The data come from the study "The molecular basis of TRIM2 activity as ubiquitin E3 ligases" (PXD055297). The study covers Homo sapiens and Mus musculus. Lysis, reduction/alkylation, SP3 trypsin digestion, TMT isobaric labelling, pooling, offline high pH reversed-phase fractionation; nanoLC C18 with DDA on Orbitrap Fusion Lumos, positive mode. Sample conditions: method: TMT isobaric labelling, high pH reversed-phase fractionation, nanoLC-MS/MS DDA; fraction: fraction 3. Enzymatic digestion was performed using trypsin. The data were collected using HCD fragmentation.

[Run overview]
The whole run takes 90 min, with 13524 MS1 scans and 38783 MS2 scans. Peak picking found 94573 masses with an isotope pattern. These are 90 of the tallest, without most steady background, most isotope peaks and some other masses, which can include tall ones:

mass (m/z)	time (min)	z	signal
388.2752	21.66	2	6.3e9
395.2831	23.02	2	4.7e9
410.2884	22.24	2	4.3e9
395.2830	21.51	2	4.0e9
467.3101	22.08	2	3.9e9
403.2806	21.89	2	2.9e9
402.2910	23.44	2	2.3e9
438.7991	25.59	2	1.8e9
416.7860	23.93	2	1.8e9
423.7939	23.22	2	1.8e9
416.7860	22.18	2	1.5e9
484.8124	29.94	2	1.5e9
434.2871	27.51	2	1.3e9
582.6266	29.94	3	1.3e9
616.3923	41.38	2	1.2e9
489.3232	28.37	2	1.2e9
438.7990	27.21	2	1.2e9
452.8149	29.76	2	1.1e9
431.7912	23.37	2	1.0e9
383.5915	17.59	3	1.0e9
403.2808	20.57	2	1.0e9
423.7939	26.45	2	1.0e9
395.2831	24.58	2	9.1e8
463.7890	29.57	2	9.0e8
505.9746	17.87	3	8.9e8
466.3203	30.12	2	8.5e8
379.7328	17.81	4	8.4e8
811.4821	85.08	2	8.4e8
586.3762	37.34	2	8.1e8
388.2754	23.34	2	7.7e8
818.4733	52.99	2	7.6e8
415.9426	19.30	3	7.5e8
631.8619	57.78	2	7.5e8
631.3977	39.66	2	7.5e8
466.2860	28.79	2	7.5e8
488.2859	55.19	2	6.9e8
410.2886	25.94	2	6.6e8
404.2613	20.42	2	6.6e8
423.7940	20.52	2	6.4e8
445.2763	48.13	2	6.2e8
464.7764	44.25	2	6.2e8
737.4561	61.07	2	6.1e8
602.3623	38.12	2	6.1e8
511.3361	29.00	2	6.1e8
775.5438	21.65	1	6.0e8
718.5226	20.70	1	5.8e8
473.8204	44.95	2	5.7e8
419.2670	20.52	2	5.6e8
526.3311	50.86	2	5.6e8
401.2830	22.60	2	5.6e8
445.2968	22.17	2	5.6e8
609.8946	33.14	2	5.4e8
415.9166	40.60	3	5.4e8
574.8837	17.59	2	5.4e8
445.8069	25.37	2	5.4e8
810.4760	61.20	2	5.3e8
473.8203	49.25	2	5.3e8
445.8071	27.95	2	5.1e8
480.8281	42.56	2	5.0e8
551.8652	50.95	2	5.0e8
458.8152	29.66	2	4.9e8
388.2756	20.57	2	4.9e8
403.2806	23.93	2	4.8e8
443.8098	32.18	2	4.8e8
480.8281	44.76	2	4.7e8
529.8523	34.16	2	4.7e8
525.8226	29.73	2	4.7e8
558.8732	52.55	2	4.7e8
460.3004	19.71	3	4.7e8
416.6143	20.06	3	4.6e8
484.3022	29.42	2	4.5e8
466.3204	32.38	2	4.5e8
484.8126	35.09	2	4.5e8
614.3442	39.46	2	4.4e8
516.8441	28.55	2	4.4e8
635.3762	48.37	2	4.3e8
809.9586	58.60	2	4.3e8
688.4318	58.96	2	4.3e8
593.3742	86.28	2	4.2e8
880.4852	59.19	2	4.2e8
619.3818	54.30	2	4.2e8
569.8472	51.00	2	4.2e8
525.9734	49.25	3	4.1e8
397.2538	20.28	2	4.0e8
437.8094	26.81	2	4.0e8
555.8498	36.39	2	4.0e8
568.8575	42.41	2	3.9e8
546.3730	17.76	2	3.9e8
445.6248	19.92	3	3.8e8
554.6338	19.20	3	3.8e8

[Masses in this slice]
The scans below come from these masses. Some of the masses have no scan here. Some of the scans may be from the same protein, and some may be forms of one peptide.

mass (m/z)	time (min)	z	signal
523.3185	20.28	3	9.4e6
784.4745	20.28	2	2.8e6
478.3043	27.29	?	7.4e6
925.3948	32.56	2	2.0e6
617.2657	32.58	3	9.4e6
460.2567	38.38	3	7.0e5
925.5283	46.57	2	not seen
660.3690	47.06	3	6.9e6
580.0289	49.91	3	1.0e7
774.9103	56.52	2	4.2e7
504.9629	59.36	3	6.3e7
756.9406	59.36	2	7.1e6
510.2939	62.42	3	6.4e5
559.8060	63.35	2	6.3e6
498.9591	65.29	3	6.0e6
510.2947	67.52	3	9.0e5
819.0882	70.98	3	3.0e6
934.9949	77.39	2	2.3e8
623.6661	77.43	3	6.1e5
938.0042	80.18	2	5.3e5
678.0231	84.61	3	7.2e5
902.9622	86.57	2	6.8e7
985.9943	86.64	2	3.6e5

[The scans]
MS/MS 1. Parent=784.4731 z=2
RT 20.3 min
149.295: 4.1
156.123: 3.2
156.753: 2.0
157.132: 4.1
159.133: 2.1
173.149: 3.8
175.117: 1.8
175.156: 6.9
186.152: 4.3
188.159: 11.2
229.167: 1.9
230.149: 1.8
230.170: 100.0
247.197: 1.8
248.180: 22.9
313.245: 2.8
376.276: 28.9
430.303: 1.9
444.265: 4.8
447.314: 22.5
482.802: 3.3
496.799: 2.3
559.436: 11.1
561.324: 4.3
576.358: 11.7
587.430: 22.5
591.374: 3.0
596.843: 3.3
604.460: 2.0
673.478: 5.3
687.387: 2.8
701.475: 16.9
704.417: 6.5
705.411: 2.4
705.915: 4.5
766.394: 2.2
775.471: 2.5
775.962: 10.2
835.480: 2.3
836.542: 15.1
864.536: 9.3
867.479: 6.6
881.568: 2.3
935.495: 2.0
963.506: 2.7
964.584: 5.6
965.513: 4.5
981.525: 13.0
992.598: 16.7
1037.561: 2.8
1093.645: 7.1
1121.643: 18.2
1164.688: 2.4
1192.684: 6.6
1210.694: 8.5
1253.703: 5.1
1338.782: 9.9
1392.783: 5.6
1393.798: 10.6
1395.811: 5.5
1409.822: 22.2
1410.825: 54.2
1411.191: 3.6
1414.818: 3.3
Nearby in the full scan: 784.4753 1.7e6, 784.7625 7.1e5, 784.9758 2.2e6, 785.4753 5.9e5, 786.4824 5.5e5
Fragment assignments: 376.276 [y(1)], 447.314 [y(2)], 576.358 [y(3)], 704.417 [y(4)], 867.479 [y(5)], 981.525 [y(6)], 587.430 [b(1)], 701.475 [b(2)], 864.536 [b(3)], 992.598 [b(4)], 496.799 [b(4) 2+], 1121.643 [b(5)], 561.324 [b(5) 2+], 1192.684 [b(6)], 596.843 [b(6) 2+], 687.387 [y(4)-NH3], 963.506 [y(6)-H2O], 559.436 [a(1)], 673.478 [a(2)], 836.542 [a(3)], 1093.645 [a(5)], 1164.688 [a(6)], 775.471 [parent-H2O 2+], 775.962 [parent-NH3 2+], 230.170 [intact tag]
Possible identities:
1. (tmt)-K(tmt)NYQEAK(tmt) (very strong)

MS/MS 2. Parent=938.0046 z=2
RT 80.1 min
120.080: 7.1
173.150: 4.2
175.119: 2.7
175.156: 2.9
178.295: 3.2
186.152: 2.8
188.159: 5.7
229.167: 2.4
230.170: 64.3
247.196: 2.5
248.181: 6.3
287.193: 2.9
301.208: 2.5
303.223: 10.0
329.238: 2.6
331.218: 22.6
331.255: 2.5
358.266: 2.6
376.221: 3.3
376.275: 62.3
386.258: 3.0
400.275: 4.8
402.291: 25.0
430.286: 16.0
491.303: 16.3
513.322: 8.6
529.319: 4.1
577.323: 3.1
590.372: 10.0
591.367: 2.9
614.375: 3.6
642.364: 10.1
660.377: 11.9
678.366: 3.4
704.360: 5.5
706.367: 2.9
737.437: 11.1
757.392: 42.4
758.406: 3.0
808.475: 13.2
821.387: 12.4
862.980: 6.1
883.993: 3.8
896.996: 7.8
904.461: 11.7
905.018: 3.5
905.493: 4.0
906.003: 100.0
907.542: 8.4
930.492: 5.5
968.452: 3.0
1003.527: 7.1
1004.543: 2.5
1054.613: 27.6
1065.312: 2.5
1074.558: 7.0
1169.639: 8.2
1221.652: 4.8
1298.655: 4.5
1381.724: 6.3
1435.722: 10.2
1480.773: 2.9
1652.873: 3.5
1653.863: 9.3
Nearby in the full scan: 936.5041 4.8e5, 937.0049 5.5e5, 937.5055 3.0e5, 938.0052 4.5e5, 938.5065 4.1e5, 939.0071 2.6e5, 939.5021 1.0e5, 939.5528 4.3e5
Fragment assignments: 376.275 [y(1)], 491.303 [y(2)], 590.372 [y(3)], 737.437 [y(4)], 808.475 [y(5)], 907.542 [y(6)], 1054.613 [y(7)], 1169.639 [y(8)], 331.218 [b(1)], 430.286 [b(2)], 577.323 [b(3)], 706.367 [b(4)], 821.387 [b(5)], 968.452 [b(6)], 358.266 [y(1)-H2O], 1381.724 [y(10)-CH4SO], 513.322 [b(3)-CH4SO], 642.364 [b(4)-CH4SO], 757.392 [b(5)-CH4SO], 904.461 [b(6)-CH4SO], 1003.527 [b(7)-CH4SO], 1435.722 [b(11)-CH4SO], 303.223 [a(1)], 402.291 [a(2)], 678.366 [a(4)], 906.003 [parent-CH4SO 2+], 120.080 [imm F], 230.170 [intact tag]
Possible identities:
1. (tmt)-TVM(ox)EN(deam)FVAFVDK(tmt) (very strong)

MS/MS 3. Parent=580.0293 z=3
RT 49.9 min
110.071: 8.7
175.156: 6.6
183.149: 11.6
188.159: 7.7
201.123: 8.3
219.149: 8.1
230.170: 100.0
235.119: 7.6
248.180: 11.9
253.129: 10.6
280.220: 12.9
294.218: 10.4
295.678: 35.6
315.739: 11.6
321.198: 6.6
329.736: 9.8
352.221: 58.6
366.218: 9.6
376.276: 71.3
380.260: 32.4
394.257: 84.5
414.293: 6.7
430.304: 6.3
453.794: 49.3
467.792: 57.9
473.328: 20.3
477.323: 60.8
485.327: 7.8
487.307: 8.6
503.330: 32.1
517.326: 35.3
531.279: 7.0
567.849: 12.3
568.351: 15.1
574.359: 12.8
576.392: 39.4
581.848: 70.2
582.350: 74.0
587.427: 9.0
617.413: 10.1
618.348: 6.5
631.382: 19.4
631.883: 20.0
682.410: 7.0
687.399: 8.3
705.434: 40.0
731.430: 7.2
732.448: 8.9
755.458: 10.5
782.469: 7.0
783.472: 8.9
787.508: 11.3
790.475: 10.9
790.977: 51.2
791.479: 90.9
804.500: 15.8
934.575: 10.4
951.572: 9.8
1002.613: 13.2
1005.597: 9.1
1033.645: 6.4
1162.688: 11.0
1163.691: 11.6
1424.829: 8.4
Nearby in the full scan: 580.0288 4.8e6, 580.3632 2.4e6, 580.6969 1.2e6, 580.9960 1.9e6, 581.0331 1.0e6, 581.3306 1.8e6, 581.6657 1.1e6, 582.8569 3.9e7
Fragment assignments: 376.276 [y(1)], 477.323 [y(2)], 576.392 [y(3)], 705.434 [y(4)], 804.500 [y(5)], 951.572 [y(6)], 587.427 [b(1)], 294.218 [b(1) 2+], 329.736 [b(2) 2+], 787.508 [b(3)], 394.257 [b(3) 2+], 934.575 [b(4)], 467.792 [b(4) 2+], 1033.645 [b(5)], 517.326 [b(5) 2+], 1162.688 [b(6)], 581.848 [b(6) 2+], 631.382 [b(7) 2+], 574.359 [parent-NH3 3+], 201.123 [int VT], 230.170 [intact tag], 582.350 [b(6) 2+ 13C], 631.883 [b(7) 2+ 13C], 1163.691 [b(6) 13C]
Possible identities:
1. (tmt)-K(tmt)AEFVEVTK(tmt) (very strong)

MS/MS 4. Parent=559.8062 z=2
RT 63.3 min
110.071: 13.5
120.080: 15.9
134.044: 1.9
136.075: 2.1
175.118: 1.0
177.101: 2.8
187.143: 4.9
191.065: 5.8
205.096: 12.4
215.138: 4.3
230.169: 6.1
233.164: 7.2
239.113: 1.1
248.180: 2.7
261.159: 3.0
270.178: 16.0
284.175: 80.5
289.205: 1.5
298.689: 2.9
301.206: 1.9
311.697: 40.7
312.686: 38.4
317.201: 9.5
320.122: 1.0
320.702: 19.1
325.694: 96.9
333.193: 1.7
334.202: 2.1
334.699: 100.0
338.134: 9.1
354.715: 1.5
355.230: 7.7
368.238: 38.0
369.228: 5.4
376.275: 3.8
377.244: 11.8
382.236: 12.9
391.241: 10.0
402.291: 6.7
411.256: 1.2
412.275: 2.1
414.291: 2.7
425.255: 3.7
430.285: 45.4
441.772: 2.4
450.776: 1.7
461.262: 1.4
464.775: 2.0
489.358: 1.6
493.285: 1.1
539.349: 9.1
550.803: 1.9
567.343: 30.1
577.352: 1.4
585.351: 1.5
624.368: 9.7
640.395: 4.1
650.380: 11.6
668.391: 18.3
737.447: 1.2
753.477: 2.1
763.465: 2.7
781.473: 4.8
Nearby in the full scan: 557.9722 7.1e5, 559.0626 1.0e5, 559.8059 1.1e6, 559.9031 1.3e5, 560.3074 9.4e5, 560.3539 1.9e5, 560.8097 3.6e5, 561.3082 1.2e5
Fragment assignments: 134.044 [y(1)], 191.065 [y(2)], 338.134 [y(3)], 317.201 [b(1)], 430.285 [b(2)], 567.343 [b(3)], 668.391 [b(4)], 334.699 [b(4) 2+], 781.473 [b(5)], 391.241 [b(5) 2+], 464.775 [b(6) 2+], 493.285 [b(7) 2+], 320.122 [y(3)-H2O], 412.275 [b(2)-H2O], 650.380 [b(4)-H2O], 325.694 [b(4)-H2O 2+], 763.465 [b(5)-H2O], 382.236 [b(5)-H2O 2+], 289.205 [a(1)], 402.291 [a(2)], 539.349 [a(3)], 640.395 [a(4)], 753.477 [a(5)], 550.803 [parent-H2O 2+], 177.101 [int FG-CO], 187.143 [int TL-CO], 205.096 [int FG], 215.138 [int TL], 233.164 [int LF-CO], 239.113 [int HT], 261.159 [int LF], 110.071 [imm H], 120.080 [imm F], 230.169 [intact tag]
Possible identities:
1. (tmt)-SLHTLFGD (very strong)

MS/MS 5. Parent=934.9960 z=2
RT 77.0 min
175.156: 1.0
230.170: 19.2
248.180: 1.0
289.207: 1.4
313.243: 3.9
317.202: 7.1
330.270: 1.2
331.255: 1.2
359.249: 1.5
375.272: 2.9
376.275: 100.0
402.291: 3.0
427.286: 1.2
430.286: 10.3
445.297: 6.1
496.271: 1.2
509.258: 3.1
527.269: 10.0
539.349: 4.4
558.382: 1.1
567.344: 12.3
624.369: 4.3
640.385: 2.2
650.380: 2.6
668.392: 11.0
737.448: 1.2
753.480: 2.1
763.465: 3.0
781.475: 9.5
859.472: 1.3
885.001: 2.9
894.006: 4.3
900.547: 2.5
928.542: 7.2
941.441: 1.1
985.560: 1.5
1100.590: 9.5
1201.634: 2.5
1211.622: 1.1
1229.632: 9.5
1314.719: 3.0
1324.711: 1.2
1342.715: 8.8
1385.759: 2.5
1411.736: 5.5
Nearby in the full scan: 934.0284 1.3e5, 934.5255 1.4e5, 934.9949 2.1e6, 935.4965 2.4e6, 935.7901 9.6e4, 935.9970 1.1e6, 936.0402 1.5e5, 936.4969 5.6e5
Relative to scan 4, the neutral mass is about 750.38 Da heavier. Recurring here: that scan's b(1), b(2), b(3), b(4) and b(5). Shifted by that mass: scan 4's y(2) to 941.441 (y(6) here).
Fragment assignments: 376.275 [y(1)], 527.269 [y(2)], 941.441 [y(6)], 317.202 [b(1)], 430.286 [b(2)], 567.344 [b(3)], 668.392 [b(4)], 781.475 [b(5)], 928.542 [b(6)], 985.560 [b(7)], 1100.590 [b(8)], 1229.632 [b(9)], 1342.715 [b(10)], 359.249 [y(1)-NH3], 509.258 [y(2)-H2O], 650.380 [b(4)-H2O], 763.465 [b(5)-H2O], 1211.622 [b(9)-H2O], 1324.711 [b(10)-H2O], 289.207 [a(1)], 402.291 [a(2)], 539.349 [a(3)], 753.480 [a(5)], 900.547 [a(6)], 1201.634 [a(9)], 1314.719 [a(10)], 230.170 [intact tag]
Possible identities:
1. (tmt)-SLHTLFGDELC(triox)K(tmt) (strong)

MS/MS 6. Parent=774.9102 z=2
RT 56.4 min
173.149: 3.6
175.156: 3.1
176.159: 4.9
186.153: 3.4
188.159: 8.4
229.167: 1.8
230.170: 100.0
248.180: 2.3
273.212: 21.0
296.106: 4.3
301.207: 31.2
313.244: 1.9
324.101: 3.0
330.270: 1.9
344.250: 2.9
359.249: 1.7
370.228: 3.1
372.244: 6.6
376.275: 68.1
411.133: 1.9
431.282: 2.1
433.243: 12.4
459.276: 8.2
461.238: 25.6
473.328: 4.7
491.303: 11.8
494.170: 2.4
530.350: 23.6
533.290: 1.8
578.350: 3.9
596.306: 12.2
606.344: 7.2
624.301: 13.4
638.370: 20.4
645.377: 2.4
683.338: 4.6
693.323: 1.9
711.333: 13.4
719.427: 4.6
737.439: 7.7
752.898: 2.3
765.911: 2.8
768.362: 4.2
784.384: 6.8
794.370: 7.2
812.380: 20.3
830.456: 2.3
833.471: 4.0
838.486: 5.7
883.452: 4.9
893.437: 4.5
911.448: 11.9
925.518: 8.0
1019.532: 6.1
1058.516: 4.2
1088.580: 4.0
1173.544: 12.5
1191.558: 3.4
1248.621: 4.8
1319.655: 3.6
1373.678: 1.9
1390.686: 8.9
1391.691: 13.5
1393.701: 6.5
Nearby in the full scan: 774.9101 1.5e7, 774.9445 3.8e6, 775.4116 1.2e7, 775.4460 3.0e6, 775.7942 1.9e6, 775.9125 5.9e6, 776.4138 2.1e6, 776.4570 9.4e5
Fragment assignments: 376.275 [y(1)], 491.303 [y(2)], 638.370 [y(3)], 737.439 [y(4)], 838.486 [y(5)], 925.518 [y(6)], 1088.580 [y(7)], 1248.621 [y(8)], 301.207 [b(1)], 461.238 [b(2)], 624.301 [b(3)], 711.333 [b(4)], 812.380 [b(5)], 911.448 [b(6)], 1058.516 [b(7)], 1173.544 [b(8)], 359.249 [y(1)-NH3], 719.427 [y(4)-H2O], 693.323 [b(4)-H2O], 794.370 [b(5)-H2O], 893.437 [b(6)-H2O], 273.212 [a(1)], 433.243 [a(2)], 596.306 [a(3)], 683.338 [a(4)], 784.384 [a(5)], 883.452 [a(6)], 765.911 [parent-H2O 2+], 296.106 [int C(cam)Y-CO], 324.101 [int C(cam)Y], 411.133 [int C(cam)YS], 230.170 [intact tag]
Possible identities:
1. (tmt)-AC(cam)YSTVFDK(tmt) (very strong)

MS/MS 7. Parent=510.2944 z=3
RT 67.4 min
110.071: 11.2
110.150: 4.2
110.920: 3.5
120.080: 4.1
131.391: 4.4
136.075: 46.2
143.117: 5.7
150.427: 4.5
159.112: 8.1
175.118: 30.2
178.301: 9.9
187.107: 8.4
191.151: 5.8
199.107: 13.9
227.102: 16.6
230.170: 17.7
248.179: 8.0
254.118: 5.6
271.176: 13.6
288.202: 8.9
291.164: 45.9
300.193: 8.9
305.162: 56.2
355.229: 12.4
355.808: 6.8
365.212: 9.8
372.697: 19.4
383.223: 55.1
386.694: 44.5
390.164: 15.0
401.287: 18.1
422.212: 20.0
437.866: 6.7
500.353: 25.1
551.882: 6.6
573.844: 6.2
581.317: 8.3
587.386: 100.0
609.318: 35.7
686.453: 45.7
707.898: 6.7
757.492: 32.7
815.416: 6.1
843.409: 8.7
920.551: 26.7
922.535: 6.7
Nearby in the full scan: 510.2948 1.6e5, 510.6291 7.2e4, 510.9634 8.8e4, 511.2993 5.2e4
Fragment assignments: 175.118 [y(1)], 288.202 [y(2)], 401.287 [y(3)], 500.353 [y(4)], 587.386 [y(5)], 686.453 [y(6)], 757.492 [y(7)], 920.551 [y(8)], 383.223 [b(1)], 609.318 [b(3)], 305.162 [b(3) 2+], 386.694 [b(4) 2+], 422.212 [b(5) 2+], 271.176 [y(2)-NH3], 355.229 [a(1)], 581.317 [a(3)], 159.112 [int VS-CO], 187.107 [int VS], 199.107 [int PE-CO], 227.102 [int PE], 300.193 [int SVL], 390.164 [int PEY], 110.071 [imm H], 136.075 [imm Y], 230.170 [intact tag]
Possible identities:
1. (tmt)-H(ox)PEYAVSVLLR (moderate)

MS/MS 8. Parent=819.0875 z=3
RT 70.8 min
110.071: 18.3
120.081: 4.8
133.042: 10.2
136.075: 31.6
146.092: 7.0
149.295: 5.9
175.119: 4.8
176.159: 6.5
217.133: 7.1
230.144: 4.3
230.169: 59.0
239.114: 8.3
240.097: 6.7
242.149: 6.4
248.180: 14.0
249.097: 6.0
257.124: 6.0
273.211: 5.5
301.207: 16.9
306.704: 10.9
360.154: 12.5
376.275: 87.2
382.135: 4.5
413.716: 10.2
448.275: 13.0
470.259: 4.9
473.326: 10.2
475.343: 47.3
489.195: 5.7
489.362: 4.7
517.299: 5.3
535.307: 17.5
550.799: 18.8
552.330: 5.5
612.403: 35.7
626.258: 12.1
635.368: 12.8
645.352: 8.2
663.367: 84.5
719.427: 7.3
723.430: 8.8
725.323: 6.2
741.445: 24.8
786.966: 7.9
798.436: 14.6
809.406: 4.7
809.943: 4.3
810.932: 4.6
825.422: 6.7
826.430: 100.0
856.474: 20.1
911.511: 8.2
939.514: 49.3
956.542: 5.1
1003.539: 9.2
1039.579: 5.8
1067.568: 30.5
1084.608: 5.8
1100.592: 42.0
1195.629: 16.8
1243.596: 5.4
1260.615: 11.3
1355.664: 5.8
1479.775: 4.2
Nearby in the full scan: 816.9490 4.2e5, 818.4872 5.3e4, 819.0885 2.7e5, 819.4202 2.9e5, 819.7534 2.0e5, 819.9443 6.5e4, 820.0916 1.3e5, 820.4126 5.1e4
Fragment assignments: 376.275 [y(1)], 475.343 [y(2)], 612.403 [y(3)], 306.704 [y(3) 2+], 741.445 [y(4)], 856.474 [y(5)], 1003.539 [y(6)], 1100.592 [y(7)], 550.799 [y(7) 2+], 1260.615 [y(8)], 301.207 [b(1)], 448.275 [b(2)], 535.307 [b(3)], 663.367 [b(4)], 826.430 [b(5)], 939.514 [b(6)], 1067.568 [b(7)], 1195.629 [b(8)], 1355.664 [b(9)], 723.430 [y(4)-H2O], 1243.596 [y(8)-NH3], 517.299 [b(3)-H2O], 645.352 [b(4)-H2O], 809.406 [b(5)-NH3], 273.211 [a(1)], 635.368 [a(4)], 798.436 [a(5)], 911.511 [a(6)], 1039.579 [a(7)], 242.149 [int LQ], 257.124 [int QQ], 360.154 [int PFD], 382.135 [int DEH], 489.195 [int PFDE], 626.258 [int PFDEH], 725.323 [int PFDEHV], 110.071 [imm H], 120.081 [imm F], 133.042 [imm C(cam)], 136.075 [imm Y], 230.169 [intact tag]
Possible identities:
1. (tmt)-AFSQYLQQC(cam)PFDEHVK(tmt) (very strong)

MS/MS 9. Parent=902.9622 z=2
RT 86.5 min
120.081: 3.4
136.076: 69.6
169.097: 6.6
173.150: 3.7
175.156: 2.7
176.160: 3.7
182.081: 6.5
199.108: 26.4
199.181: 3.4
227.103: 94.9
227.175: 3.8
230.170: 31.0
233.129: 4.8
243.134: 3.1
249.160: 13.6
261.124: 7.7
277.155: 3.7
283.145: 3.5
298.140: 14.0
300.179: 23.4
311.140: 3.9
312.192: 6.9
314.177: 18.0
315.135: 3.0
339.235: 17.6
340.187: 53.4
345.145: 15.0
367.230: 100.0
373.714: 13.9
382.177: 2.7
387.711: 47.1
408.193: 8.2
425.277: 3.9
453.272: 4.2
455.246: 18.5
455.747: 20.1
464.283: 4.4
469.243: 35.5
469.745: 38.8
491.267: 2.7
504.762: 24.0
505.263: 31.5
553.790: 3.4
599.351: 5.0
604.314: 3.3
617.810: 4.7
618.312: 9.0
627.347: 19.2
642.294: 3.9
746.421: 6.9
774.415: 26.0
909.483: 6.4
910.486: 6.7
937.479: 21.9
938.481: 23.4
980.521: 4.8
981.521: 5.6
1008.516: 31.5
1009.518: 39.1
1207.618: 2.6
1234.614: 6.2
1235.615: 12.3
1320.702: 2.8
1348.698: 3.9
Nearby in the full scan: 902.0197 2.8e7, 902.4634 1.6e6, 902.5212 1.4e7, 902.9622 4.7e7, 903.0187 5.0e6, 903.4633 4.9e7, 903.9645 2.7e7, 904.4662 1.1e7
Fragment assignments: 182.081 [y(1)], 345.145 [y(2)], 367.230 [b(1)], 464.283 [b(2)], 627.347 [b(3)], 774.415 [b(4)], 937.479 [b(5)], 1008.516 [b(6)], 504.762 [b(6) 2+], 1234.614 [b(8)], 617.810 [b(8) 2+], 339.235 [a(1)], 599.351 [a(3)], 746.421 [a(4)], 909.483 [a(5)], 980.521 [a(6)], 298.140 [int APE], 340.187 [int PEL], 382.177 [int FYA], 408.193 [int PYF], 453.272 [int PELL], 642.294 [int PYFYA], 120.081 [imm F], 136.076 [imm Y], 230.170 [intact tag], 910.486 [a(5) 13C], 938.481 [b(5) 13C], 981.521 [a(6) 13C], 1009.518 [b(6) 13C]
Possible identities:
1. (tmt)-HPYFYAPELLYY (very strong)

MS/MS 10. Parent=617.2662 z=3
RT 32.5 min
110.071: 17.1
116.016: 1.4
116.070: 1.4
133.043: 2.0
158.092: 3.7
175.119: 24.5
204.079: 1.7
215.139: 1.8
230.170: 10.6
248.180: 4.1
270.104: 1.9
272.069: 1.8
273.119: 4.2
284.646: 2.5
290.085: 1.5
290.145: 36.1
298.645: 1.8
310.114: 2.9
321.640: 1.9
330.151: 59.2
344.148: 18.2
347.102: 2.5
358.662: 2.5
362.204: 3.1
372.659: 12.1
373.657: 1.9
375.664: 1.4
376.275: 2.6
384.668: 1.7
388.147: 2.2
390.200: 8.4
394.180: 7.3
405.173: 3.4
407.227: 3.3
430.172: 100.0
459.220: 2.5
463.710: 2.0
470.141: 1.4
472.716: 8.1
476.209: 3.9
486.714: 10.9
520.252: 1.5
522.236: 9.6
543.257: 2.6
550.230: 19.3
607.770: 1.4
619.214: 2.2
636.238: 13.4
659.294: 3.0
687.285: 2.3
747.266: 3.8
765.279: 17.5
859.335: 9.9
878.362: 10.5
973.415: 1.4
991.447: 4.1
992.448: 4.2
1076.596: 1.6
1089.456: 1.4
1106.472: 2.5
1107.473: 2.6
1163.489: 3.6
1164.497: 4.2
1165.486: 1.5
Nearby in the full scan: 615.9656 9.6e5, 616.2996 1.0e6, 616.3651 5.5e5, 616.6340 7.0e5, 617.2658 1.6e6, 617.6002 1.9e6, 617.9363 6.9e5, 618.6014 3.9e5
Fragment assignments: 175.119 [y(1)], 290.145 [y(2)], 405.173 [y(3)], 476.209 [y(4)], 636.238 [y(5)], 765.279 [y(6)], 878.362 [y(7)], 991.447 [y(8)], 1106.472 [y(9)], 1163.489 [y(10)], 390.200 [b(1)], 550.230 [b(2)], 687.285 [b(3)], 344.148 [b(3) 2+], 372.659 [b(4) 2+], 859.335 [b(5)], 430.172 [b(5) 2+], 486.714 [b(6) 2+], 543.257 [b(7) 2+], 607.770 [b(8) 2+], 158.092 [y(1)-NH3], 273.119 [y(2)-NH3], 388.147 [y(3)-NH3], 619.214 [y(5)-NH3], 747.266 [y(6)-H2O], 1089.456 [y(9)-NH3], 362.204 [a(1)], 522.236 [a(2)], 659.294 [a(3)], 310.114 [int HGD], 347.102 [int C(cam)AD], 470.141 [int C(cam)HGD], 110.071 [imm H], 133.043 [imm C(cam)], 230.170 [intact tag], 992.448 [y(8) 13C], 1107.473 [y(9) 13C], 1164.497 [y(10) 13C]
Possible identities:
1. (tmt)-C(cam)C(cam)HGDLLEC(cam)ADDR (very strong)

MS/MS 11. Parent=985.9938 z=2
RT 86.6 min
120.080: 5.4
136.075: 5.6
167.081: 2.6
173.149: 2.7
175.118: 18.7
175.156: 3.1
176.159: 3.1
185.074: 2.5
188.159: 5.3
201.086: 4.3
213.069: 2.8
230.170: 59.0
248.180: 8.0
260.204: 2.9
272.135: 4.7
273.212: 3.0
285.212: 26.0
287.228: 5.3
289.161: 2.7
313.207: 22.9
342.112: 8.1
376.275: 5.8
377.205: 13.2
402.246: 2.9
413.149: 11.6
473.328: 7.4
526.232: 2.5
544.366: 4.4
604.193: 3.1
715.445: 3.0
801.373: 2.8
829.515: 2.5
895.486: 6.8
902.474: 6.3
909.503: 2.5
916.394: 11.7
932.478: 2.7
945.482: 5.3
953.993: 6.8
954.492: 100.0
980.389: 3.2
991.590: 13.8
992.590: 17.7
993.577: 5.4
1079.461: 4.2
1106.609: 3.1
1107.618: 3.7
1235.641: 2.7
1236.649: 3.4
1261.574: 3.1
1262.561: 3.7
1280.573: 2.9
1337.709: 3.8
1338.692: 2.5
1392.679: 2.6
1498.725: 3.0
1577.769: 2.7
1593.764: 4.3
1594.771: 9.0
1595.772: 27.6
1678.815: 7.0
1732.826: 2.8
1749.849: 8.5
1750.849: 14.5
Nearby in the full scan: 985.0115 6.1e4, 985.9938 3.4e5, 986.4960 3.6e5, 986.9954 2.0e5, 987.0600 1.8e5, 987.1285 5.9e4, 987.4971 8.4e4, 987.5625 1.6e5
Fragment assignments: nothing assigned
Possible identities: unknown

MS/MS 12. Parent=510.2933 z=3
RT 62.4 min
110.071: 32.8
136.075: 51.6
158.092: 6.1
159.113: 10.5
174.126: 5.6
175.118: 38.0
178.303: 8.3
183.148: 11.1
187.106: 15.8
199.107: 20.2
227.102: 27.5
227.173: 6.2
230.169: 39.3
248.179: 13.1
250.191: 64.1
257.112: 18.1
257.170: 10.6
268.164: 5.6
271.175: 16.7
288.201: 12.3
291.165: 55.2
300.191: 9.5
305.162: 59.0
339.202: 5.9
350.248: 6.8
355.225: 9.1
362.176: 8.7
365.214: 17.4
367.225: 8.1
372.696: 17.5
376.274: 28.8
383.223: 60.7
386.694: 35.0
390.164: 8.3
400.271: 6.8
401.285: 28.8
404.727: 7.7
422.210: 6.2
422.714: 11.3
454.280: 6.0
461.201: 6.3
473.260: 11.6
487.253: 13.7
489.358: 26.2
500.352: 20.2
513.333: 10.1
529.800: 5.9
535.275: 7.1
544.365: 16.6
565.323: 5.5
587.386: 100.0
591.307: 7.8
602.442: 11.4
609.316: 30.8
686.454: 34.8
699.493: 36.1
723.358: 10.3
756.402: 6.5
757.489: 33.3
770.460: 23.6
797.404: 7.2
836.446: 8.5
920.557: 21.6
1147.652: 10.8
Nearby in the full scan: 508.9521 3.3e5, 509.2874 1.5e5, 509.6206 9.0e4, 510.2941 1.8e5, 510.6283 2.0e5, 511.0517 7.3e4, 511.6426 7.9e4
Fragment assignments: 175.118 [y(1)], 288.201 [y(2)], 401.285 [y(3)], 500.352 [y(4)], 587.386 [y(5)], 686.454 [y(6)], 757.489 [y(7)], 920.557 [y(8)], 383.223 [b(1)], 609.316 [b(3)], 305.162 [b(3) 2+], 386.694 [b(4) 2+], 422.210 [b(5) 2+], 158.092 [y(1)-NH3], 271.175 [y(2)-NH3], 591.307 [b(3)-H2O], 355.225 [a(1)], 159.113 [int VS-CO], 187.106 [int VS], 199.107 [int PE-CO], 227.102 [int PE], 227.173 [int LL], 300.191 [int SVL], 390.164 [int PEY], 461.201 [int PEYA], 110.071 [imm H], 136.075 [imm Y], 230.169 [intact tag]
Possible identities:
1. (tmt)-H(ox)PEYAVSVLLR (moderate)
2. (tmt)-HP(ox)EYAVSVLLR (very weak)
Positional isomers that this scan does not fully resolve.

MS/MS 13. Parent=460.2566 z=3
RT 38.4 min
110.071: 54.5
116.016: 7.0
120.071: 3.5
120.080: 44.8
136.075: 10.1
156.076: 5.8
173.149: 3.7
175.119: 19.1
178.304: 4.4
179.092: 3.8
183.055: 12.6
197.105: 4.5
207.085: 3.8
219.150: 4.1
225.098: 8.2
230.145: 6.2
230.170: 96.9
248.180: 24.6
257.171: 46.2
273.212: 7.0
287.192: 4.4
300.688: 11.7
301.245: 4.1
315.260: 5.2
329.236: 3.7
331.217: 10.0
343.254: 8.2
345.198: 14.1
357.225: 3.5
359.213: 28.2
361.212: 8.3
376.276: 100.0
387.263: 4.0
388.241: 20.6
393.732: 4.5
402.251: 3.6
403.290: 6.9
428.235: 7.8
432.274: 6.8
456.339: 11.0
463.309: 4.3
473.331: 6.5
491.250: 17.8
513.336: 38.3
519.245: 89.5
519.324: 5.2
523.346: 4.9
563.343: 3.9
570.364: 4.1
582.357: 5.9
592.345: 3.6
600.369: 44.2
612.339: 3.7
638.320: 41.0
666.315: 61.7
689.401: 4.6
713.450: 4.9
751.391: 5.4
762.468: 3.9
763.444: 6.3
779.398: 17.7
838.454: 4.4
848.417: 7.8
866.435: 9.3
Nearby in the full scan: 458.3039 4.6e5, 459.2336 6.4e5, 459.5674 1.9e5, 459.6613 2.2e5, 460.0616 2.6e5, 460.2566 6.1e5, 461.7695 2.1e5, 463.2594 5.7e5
Fragment assignments: 376.276 [y(1)], 513.336 [y(2)], 257.171 [y(2) 2+], 600.369 [y(3)], 300.688 [y(3) 2+], 713.450 [y(4)], 359.213 [b(1)], 519.245 [b(2)], 666.315 [b(3)], 779.398 [b(4)], 866.435 [b(5)], 582.357 [y(3)-H2O], 848.417 [b(5)-H2O], 331.217 [a(1)], 491.250 [a(2)], 638.320 [a(3)], 197.105 [int SH-CO], 225.098 [int SH], 110.071 [imm H], 120.080 [imm F], 230.170 [intact tag]
Possible identities:
1. (tmt)-EC(cam)FLSHK(tmt) (very strong)

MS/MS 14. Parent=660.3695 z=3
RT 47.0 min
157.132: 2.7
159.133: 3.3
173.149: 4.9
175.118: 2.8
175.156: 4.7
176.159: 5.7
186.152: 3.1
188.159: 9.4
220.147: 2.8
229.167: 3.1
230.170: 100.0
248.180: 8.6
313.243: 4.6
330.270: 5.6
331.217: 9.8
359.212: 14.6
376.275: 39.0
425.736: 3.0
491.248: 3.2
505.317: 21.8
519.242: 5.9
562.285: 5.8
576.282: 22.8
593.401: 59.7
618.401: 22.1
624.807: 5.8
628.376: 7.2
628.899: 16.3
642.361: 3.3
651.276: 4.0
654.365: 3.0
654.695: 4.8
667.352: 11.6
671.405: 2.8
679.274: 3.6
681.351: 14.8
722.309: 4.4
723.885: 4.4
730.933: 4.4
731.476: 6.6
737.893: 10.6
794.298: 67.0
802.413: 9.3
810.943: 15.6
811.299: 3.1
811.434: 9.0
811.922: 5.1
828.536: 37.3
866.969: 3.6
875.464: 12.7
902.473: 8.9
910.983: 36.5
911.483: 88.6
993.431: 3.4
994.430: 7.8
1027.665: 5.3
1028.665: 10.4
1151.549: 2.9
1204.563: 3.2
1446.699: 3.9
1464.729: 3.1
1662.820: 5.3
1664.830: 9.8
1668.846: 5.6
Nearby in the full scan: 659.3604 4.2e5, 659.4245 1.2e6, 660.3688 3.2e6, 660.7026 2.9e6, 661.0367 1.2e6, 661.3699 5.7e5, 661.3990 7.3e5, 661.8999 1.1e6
Fragment assignments: 376.275 [y(1)], 505.317 [y(2)], 618.401 [y(3)], 828.536 [y(5)], 593.401 [y(6) 2+], 730.933 [y(8) 2+], 810.943 [y(9) 2+], 359.212 [b(1)], 519.242 [b(2)], 679.274 [b(3)], 794.298 [b(4)], 1151.549 [b(5)], 576.282 [b(5) 2+], 624.807 [b(6) 2+], 681.351 [b(7) 2+], 737.893 [b(8) 2+], 802.413 [b(9) 2+], 331.217 [a(1)], 491.248 [a(2)], 651.276 [a(3)], 654.365 [parent-H2O 3+], 654.695 [parent-NH3 3+], 230.170 [intact tag]
Possible identities:
1. (tmt)-EC(cam)C(cam)DK(tmt)PLLEK(tmt) (very strong)

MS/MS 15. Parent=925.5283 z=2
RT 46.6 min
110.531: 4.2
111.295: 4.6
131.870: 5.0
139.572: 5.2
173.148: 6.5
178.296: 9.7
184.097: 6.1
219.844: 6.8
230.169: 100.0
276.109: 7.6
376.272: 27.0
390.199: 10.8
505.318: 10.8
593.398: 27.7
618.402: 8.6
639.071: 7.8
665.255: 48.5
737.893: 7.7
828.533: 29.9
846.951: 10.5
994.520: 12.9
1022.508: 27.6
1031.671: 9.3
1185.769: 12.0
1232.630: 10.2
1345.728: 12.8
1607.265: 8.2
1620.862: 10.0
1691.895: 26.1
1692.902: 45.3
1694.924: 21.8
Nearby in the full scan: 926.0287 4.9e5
Relative to scan 14, this peptide measures about 129.04 Da lighter. Recurring here: scan 14's y(1), y(2), y(3), y(5) and y(6) 2+. Shifted by that mass, divided by the ion's charge: that scan's b(2) to 390.199 (b(1) here), b(4) to 665.255 (b(3) here), b(5) to 1022.508 (b(4) here), b(9) 2+ to 737.893 (b(8) 2+ here).
Fragment assignments: 376.272 [y(1)], 505.318 [y(2)], 618.402 [y(3)], 828.533 [y(5)], 593.398 [y(6) 2+], 390.199 [b(1)], 665.255 [b(3)], 1022.508 [b(4)], 1345.728 [b(7)], 737.893 [b(8) 2+], 994.520 [a(4)], 230.169 [intact tag]
Possible identities:
1. (tmt)-C(cam)C(cam)DK(tmt)PLLEK(tmt) (very strong)

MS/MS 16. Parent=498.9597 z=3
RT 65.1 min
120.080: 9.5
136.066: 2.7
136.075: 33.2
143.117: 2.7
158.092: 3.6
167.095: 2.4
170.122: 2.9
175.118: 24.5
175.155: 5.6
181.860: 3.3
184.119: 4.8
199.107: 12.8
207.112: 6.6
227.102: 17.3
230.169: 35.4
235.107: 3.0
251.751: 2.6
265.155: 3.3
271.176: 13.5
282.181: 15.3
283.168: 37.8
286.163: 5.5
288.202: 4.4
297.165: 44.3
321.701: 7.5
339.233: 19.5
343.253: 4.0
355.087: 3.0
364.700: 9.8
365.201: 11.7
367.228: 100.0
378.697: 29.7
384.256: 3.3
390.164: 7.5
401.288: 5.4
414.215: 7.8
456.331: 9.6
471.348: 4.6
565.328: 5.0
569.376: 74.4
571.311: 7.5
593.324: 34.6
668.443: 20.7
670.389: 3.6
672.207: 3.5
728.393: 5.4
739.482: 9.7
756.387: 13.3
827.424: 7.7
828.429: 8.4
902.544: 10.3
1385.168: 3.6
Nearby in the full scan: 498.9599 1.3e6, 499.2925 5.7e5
Fragment assignments: 175.118 [y(1)], 288.202 [y(2)], 401.288 [y(3)], 569.376 [y(5)], 668.443 [y(6)], 739.482 [y(7)], 902.544 [y(8)], 367.228 [b(1)], 184.119 [b(1) 2+], 593.324 [b(3)], 297.165 [b(3) 2+], 756.387 [b(4)], 378.697 [b(4) 2+], 827.424 [b(5)], 414.215 [b(5) 2+], 158.092 [y(1)-NH3], 271.176 [y(2)-NH3], 384.256 [y(3)-NH3], 339.233 [a(1)], 565.328 [a(3)], 728.393 [a(4)], 199.107 [int PE-CO], 207.112 [int YA-CO], 227.102 [int PE], 235.107 [int YA], 282.181 [int S(-h2o)VL], 390.164 [int PEY], 136.075 [imm Y], 230.169 [intact tag]
Possible identities:
1. (tmt)-HPEYAVS(-h2o)VLLR (strong)

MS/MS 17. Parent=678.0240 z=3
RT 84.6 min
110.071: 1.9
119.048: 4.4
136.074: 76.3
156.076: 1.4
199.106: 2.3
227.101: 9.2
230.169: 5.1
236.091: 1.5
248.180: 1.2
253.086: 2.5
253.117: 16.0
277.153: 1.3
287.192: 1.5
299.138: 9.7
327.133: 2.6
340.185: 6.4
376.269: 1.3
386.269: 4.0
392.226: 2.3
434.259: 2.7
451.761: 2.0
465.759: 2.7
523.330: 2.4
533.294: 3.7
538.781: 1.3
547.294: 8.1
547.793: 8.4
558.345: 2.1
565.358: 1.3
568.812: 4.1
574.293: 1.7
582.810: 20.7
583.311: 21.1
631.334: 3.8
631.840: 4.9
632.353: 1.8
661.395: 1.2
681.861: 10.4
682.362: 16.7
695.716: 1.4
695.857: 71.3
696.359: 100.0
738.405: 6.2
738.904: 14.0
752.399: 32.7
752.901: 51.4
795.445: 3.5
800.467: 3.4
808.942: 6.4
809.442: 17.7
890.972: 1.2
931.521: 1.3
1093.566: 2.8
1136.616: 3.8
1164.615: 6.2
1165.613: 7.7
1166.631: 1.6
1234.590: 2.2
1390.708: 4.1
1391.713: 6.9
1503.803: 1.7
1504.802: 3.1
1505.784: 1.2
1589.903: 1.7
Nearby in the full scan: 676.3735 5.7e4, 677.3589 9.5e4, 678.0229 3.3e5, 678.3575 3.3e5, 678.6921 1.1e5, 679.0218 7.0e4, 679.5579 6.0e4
Fragment assignments: 253.117 [y(2)], 386.269 [b(1)], 523.330 [b(2)], 392.226 [b(4) 2+], 465.759 [b(5) 2+], 1093.566 [b(6)], 547.294 [b(6) 2+], 1164.615 [b(7)], 582.810 [b(7) 2+], 631.334 [b(8) 2+], 1390.708 [b(9)], 695.857 [b(9) 2+], 1503.803 [b(10)], 752.399 [b(10) 2+], 808.942 [b(11) 2+], 538.781 [b(6)-NH3 2+], 574.293 [b(7)-NH3 2+], 1136.616 [a(7)], 199.106 [int PE-CO], 227.101 [int PE], 277.153 [int LY], 299.138 [int YY-CO], 327.133 [int YY], 340.185 [int PEL], 110.071 [imm H], 136.074 [imm Y], 230.169 [intact tag], 547.793 [b(6) 2+ 13C], 583.311 [b(7) 2+ 13C], 631.840 [b(8) 2+ 13C], 696.359 [b(9) 2+ 13C], 752.901 [b(10) 2+ 13C], 1165.613 [b(7) 13C], 1391.713 [b(9) 13C]
Possible identities:
1. (tmt)-RHPYFYAPELLYYA (very strong)

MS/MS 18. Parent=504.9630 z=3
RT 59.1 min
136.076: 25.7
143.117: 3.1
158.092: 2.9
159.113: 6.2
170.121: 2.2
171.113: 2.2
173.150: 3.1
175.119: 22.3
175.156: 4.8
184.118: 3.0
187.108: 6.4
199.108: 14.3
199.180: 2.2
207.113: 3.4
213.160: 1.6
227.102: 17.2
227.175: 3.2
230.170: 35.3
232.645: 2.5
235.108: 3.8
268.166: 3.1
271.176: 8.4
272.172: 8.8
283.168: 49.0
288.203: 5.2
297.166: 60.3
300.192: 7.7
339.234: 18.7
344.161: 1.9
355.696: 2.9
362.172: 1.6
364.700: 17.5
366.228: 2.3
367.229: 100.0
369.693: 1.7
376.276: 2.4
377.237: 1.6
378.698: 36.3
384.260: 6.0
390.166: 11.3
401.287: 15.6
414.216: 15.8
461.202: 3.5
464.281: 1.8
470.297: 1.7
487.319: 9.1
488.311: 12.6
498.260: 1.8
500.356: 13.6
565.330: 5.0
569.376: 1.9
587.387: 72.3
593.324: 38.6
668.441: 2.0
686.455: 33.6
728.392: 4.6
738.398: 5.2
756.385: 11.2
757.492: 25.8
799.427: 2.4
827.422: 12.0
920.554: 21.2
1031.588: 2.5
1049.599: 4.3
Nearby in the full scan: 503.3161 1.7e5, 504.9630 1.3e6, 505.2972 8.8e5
Relative to scan 16, the neutral mass is about 18.01 Da heavier. Recurring here: scan 16's b(3) 2+, b(4), b(4) 2+, b(5), b(5) 2+, y(1), y(2) and y(3). Shifted by that mass: that scan's y(5) to 587.387, y(6) to 686.455, y(7) to 757.492, y(8) to 920.554.
Fragment assignments: 175.119 [y(1)], 288.203 [y(2)], 401.287 [y(3)], 500.356 [y(4)], 587.387 [y(5)], 686.455 [y(6)], 757.492 [y(7)], 920.554 [y(8)], 1049.599 [y(9)], 367.229 [b(1)], 184.118 [b(1) 2+], 464.281 [b(2)], 232.645 [b(2) 2+], 593.324 [b(3)], 297.166 [b(3) 2+], 756.385 [b(4)], 378.698 [b(4) 2+], 827.422 [b(5)], 414.216 [b(5) 2+], 158.092 [y(1)-NH3], 271.176 [y(2)-NH3], 384.260 [y(3)-NH3], 569.376 [y(5)-H2O], 668.441 [y(6)-H2O], 1031.588 [y(9)-H2O], 369.693 [b(4)-H2O 2+], 498.260 [b(7)-H2O 2+], 339.234 [a(1)], 565.330 [a(3)], 728.392 [a(4)], 799.427 [a(5)], 143.117 [int AV-CO], 159.113 [int VS-CO], 171.113 [int AV], 187.108 [int VS], 199.108 [int PE-CO], 199.180 [int LL-CO], 207.113 [int YA-CO], 213.160 [int VL], 227.102 [int PE], 227.175 [int LL], 235.108 [int YA], 300.192 [int SVL], 390.166 [int PEY], 461.202 [int PEYA], 136.076 [imm Y], 230.170 [intact tag]
Possible identities:
1. (tmt)-HPEYAVSVLLR (very strong)

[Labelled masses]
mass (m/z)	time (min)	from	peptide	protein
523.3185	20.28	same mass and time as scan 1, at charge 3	(tmt)-K(tmt)NYQEAK(tmt)	ALB of Bos taurus, a contaminant
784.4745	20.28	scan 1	(tmt)-K(tmt)NYQEAK(tmt)	ALB of Bos taurus, a contaminant
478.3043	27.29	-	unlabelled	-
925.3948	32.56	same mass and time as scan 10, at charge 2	(tmt)-C(cam)C(cam)HGDLLEC(cam)ADDR	ALB of Bos taurus, a contaminant
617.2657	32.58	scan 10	(tmt)-C(cam)C(cam)HGDLLEC(cam)ADDR	ALB of Bos taurus, a contaminant
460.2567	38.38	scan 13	(tmt)-EC(cam)FLSHK(tmt)	ALB of Bos taurus, a contaminant
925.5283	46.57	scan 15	(tmt)-C(cam)C(cam)DK(tmt)PLLEK(tmt)	ALB of Bos taurus, a contaminant
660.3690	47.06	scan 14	(tmt)-EC(cam)C(cam)DK(tmt)PLLEK(tmt)	ALB of Bos taurus, a contaminant
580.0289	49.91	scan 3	(tmt)-K(tmt)AEFVEVTK(tmt)	ALB of Bos taurus, a contaminant
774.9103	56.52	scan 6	(tmt)-AC(cam)YSTVFDK(tmt)	ALB of Bos taurus, a contaminant
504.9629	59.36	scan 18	(tmt)-HPEYAVSVLLR	ALB of Bos taurus, a contaminant
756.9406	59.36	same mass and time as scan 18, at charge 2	(tmt)-HPEYAVSVLLR	ALB of Bos taurus, a contaminant
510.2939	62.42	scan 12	(tmt)-H(ox)PEYAVSVLLR (uncertain)	ALB of Bos taurus, a contaminant, if the peptide is right
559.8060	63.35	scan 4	(tmt)-SLHTLFGD	ALB of Bos taurus, a contaminant
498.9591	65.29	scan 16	(tmt)-HPEYAVS(-h2o)VLLR	ALB of Bos taurus, a contaminant
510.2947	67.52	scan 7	(tmt)-H(ox)PEYAVSVLLR (uncertain)	ALB of Bos taurus, a contaminant, if the peptide is right
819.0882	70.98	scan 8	(tmt)-AFSQYLQQC(cam)PFDEHVK(tmt)	ALB of Bos taurus, a contaminant
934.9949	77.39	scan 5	(tmt)-SLHTLFGDELC(triox)K(tmt)	ALB of Bos taurus, a contaminant
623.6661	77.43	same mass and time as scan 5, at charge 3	(tmt)-SLHTLFGDELC(triox)K(tmt)	ALB of Bos taurus, a contaminant
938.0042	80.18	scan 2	(tmt)-TVM(ox)EN(deam)FVAFVDK(tmt)	ALB of Bos taurus, a contaminant
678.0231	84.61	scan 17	(tmt)-RHPYFYAPELLYYA	ALB of Bos taurus, a contaminant
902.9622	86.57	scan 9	(tmt)-HPYFYAPELLYY	ALB of Bos taurus, a contaminant
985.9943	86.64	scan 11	unlabelled	-

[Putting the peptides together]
- Scans 1, 2, 3, 4, 5, 6, 8, 9, 10, 13, 14, 15, 16, 17 and 18: 14 peptides of Albumin (ALB, P02769, Bos taurus), a common contaminant. These scans cover residues 50-65, 89-100, 124-130, 168-181, 248-256, 268-280, 300-309, 340-346, 361-371, 391-399 and 569-580 of its 607 residues. Scans 7 and 12 may belong here too.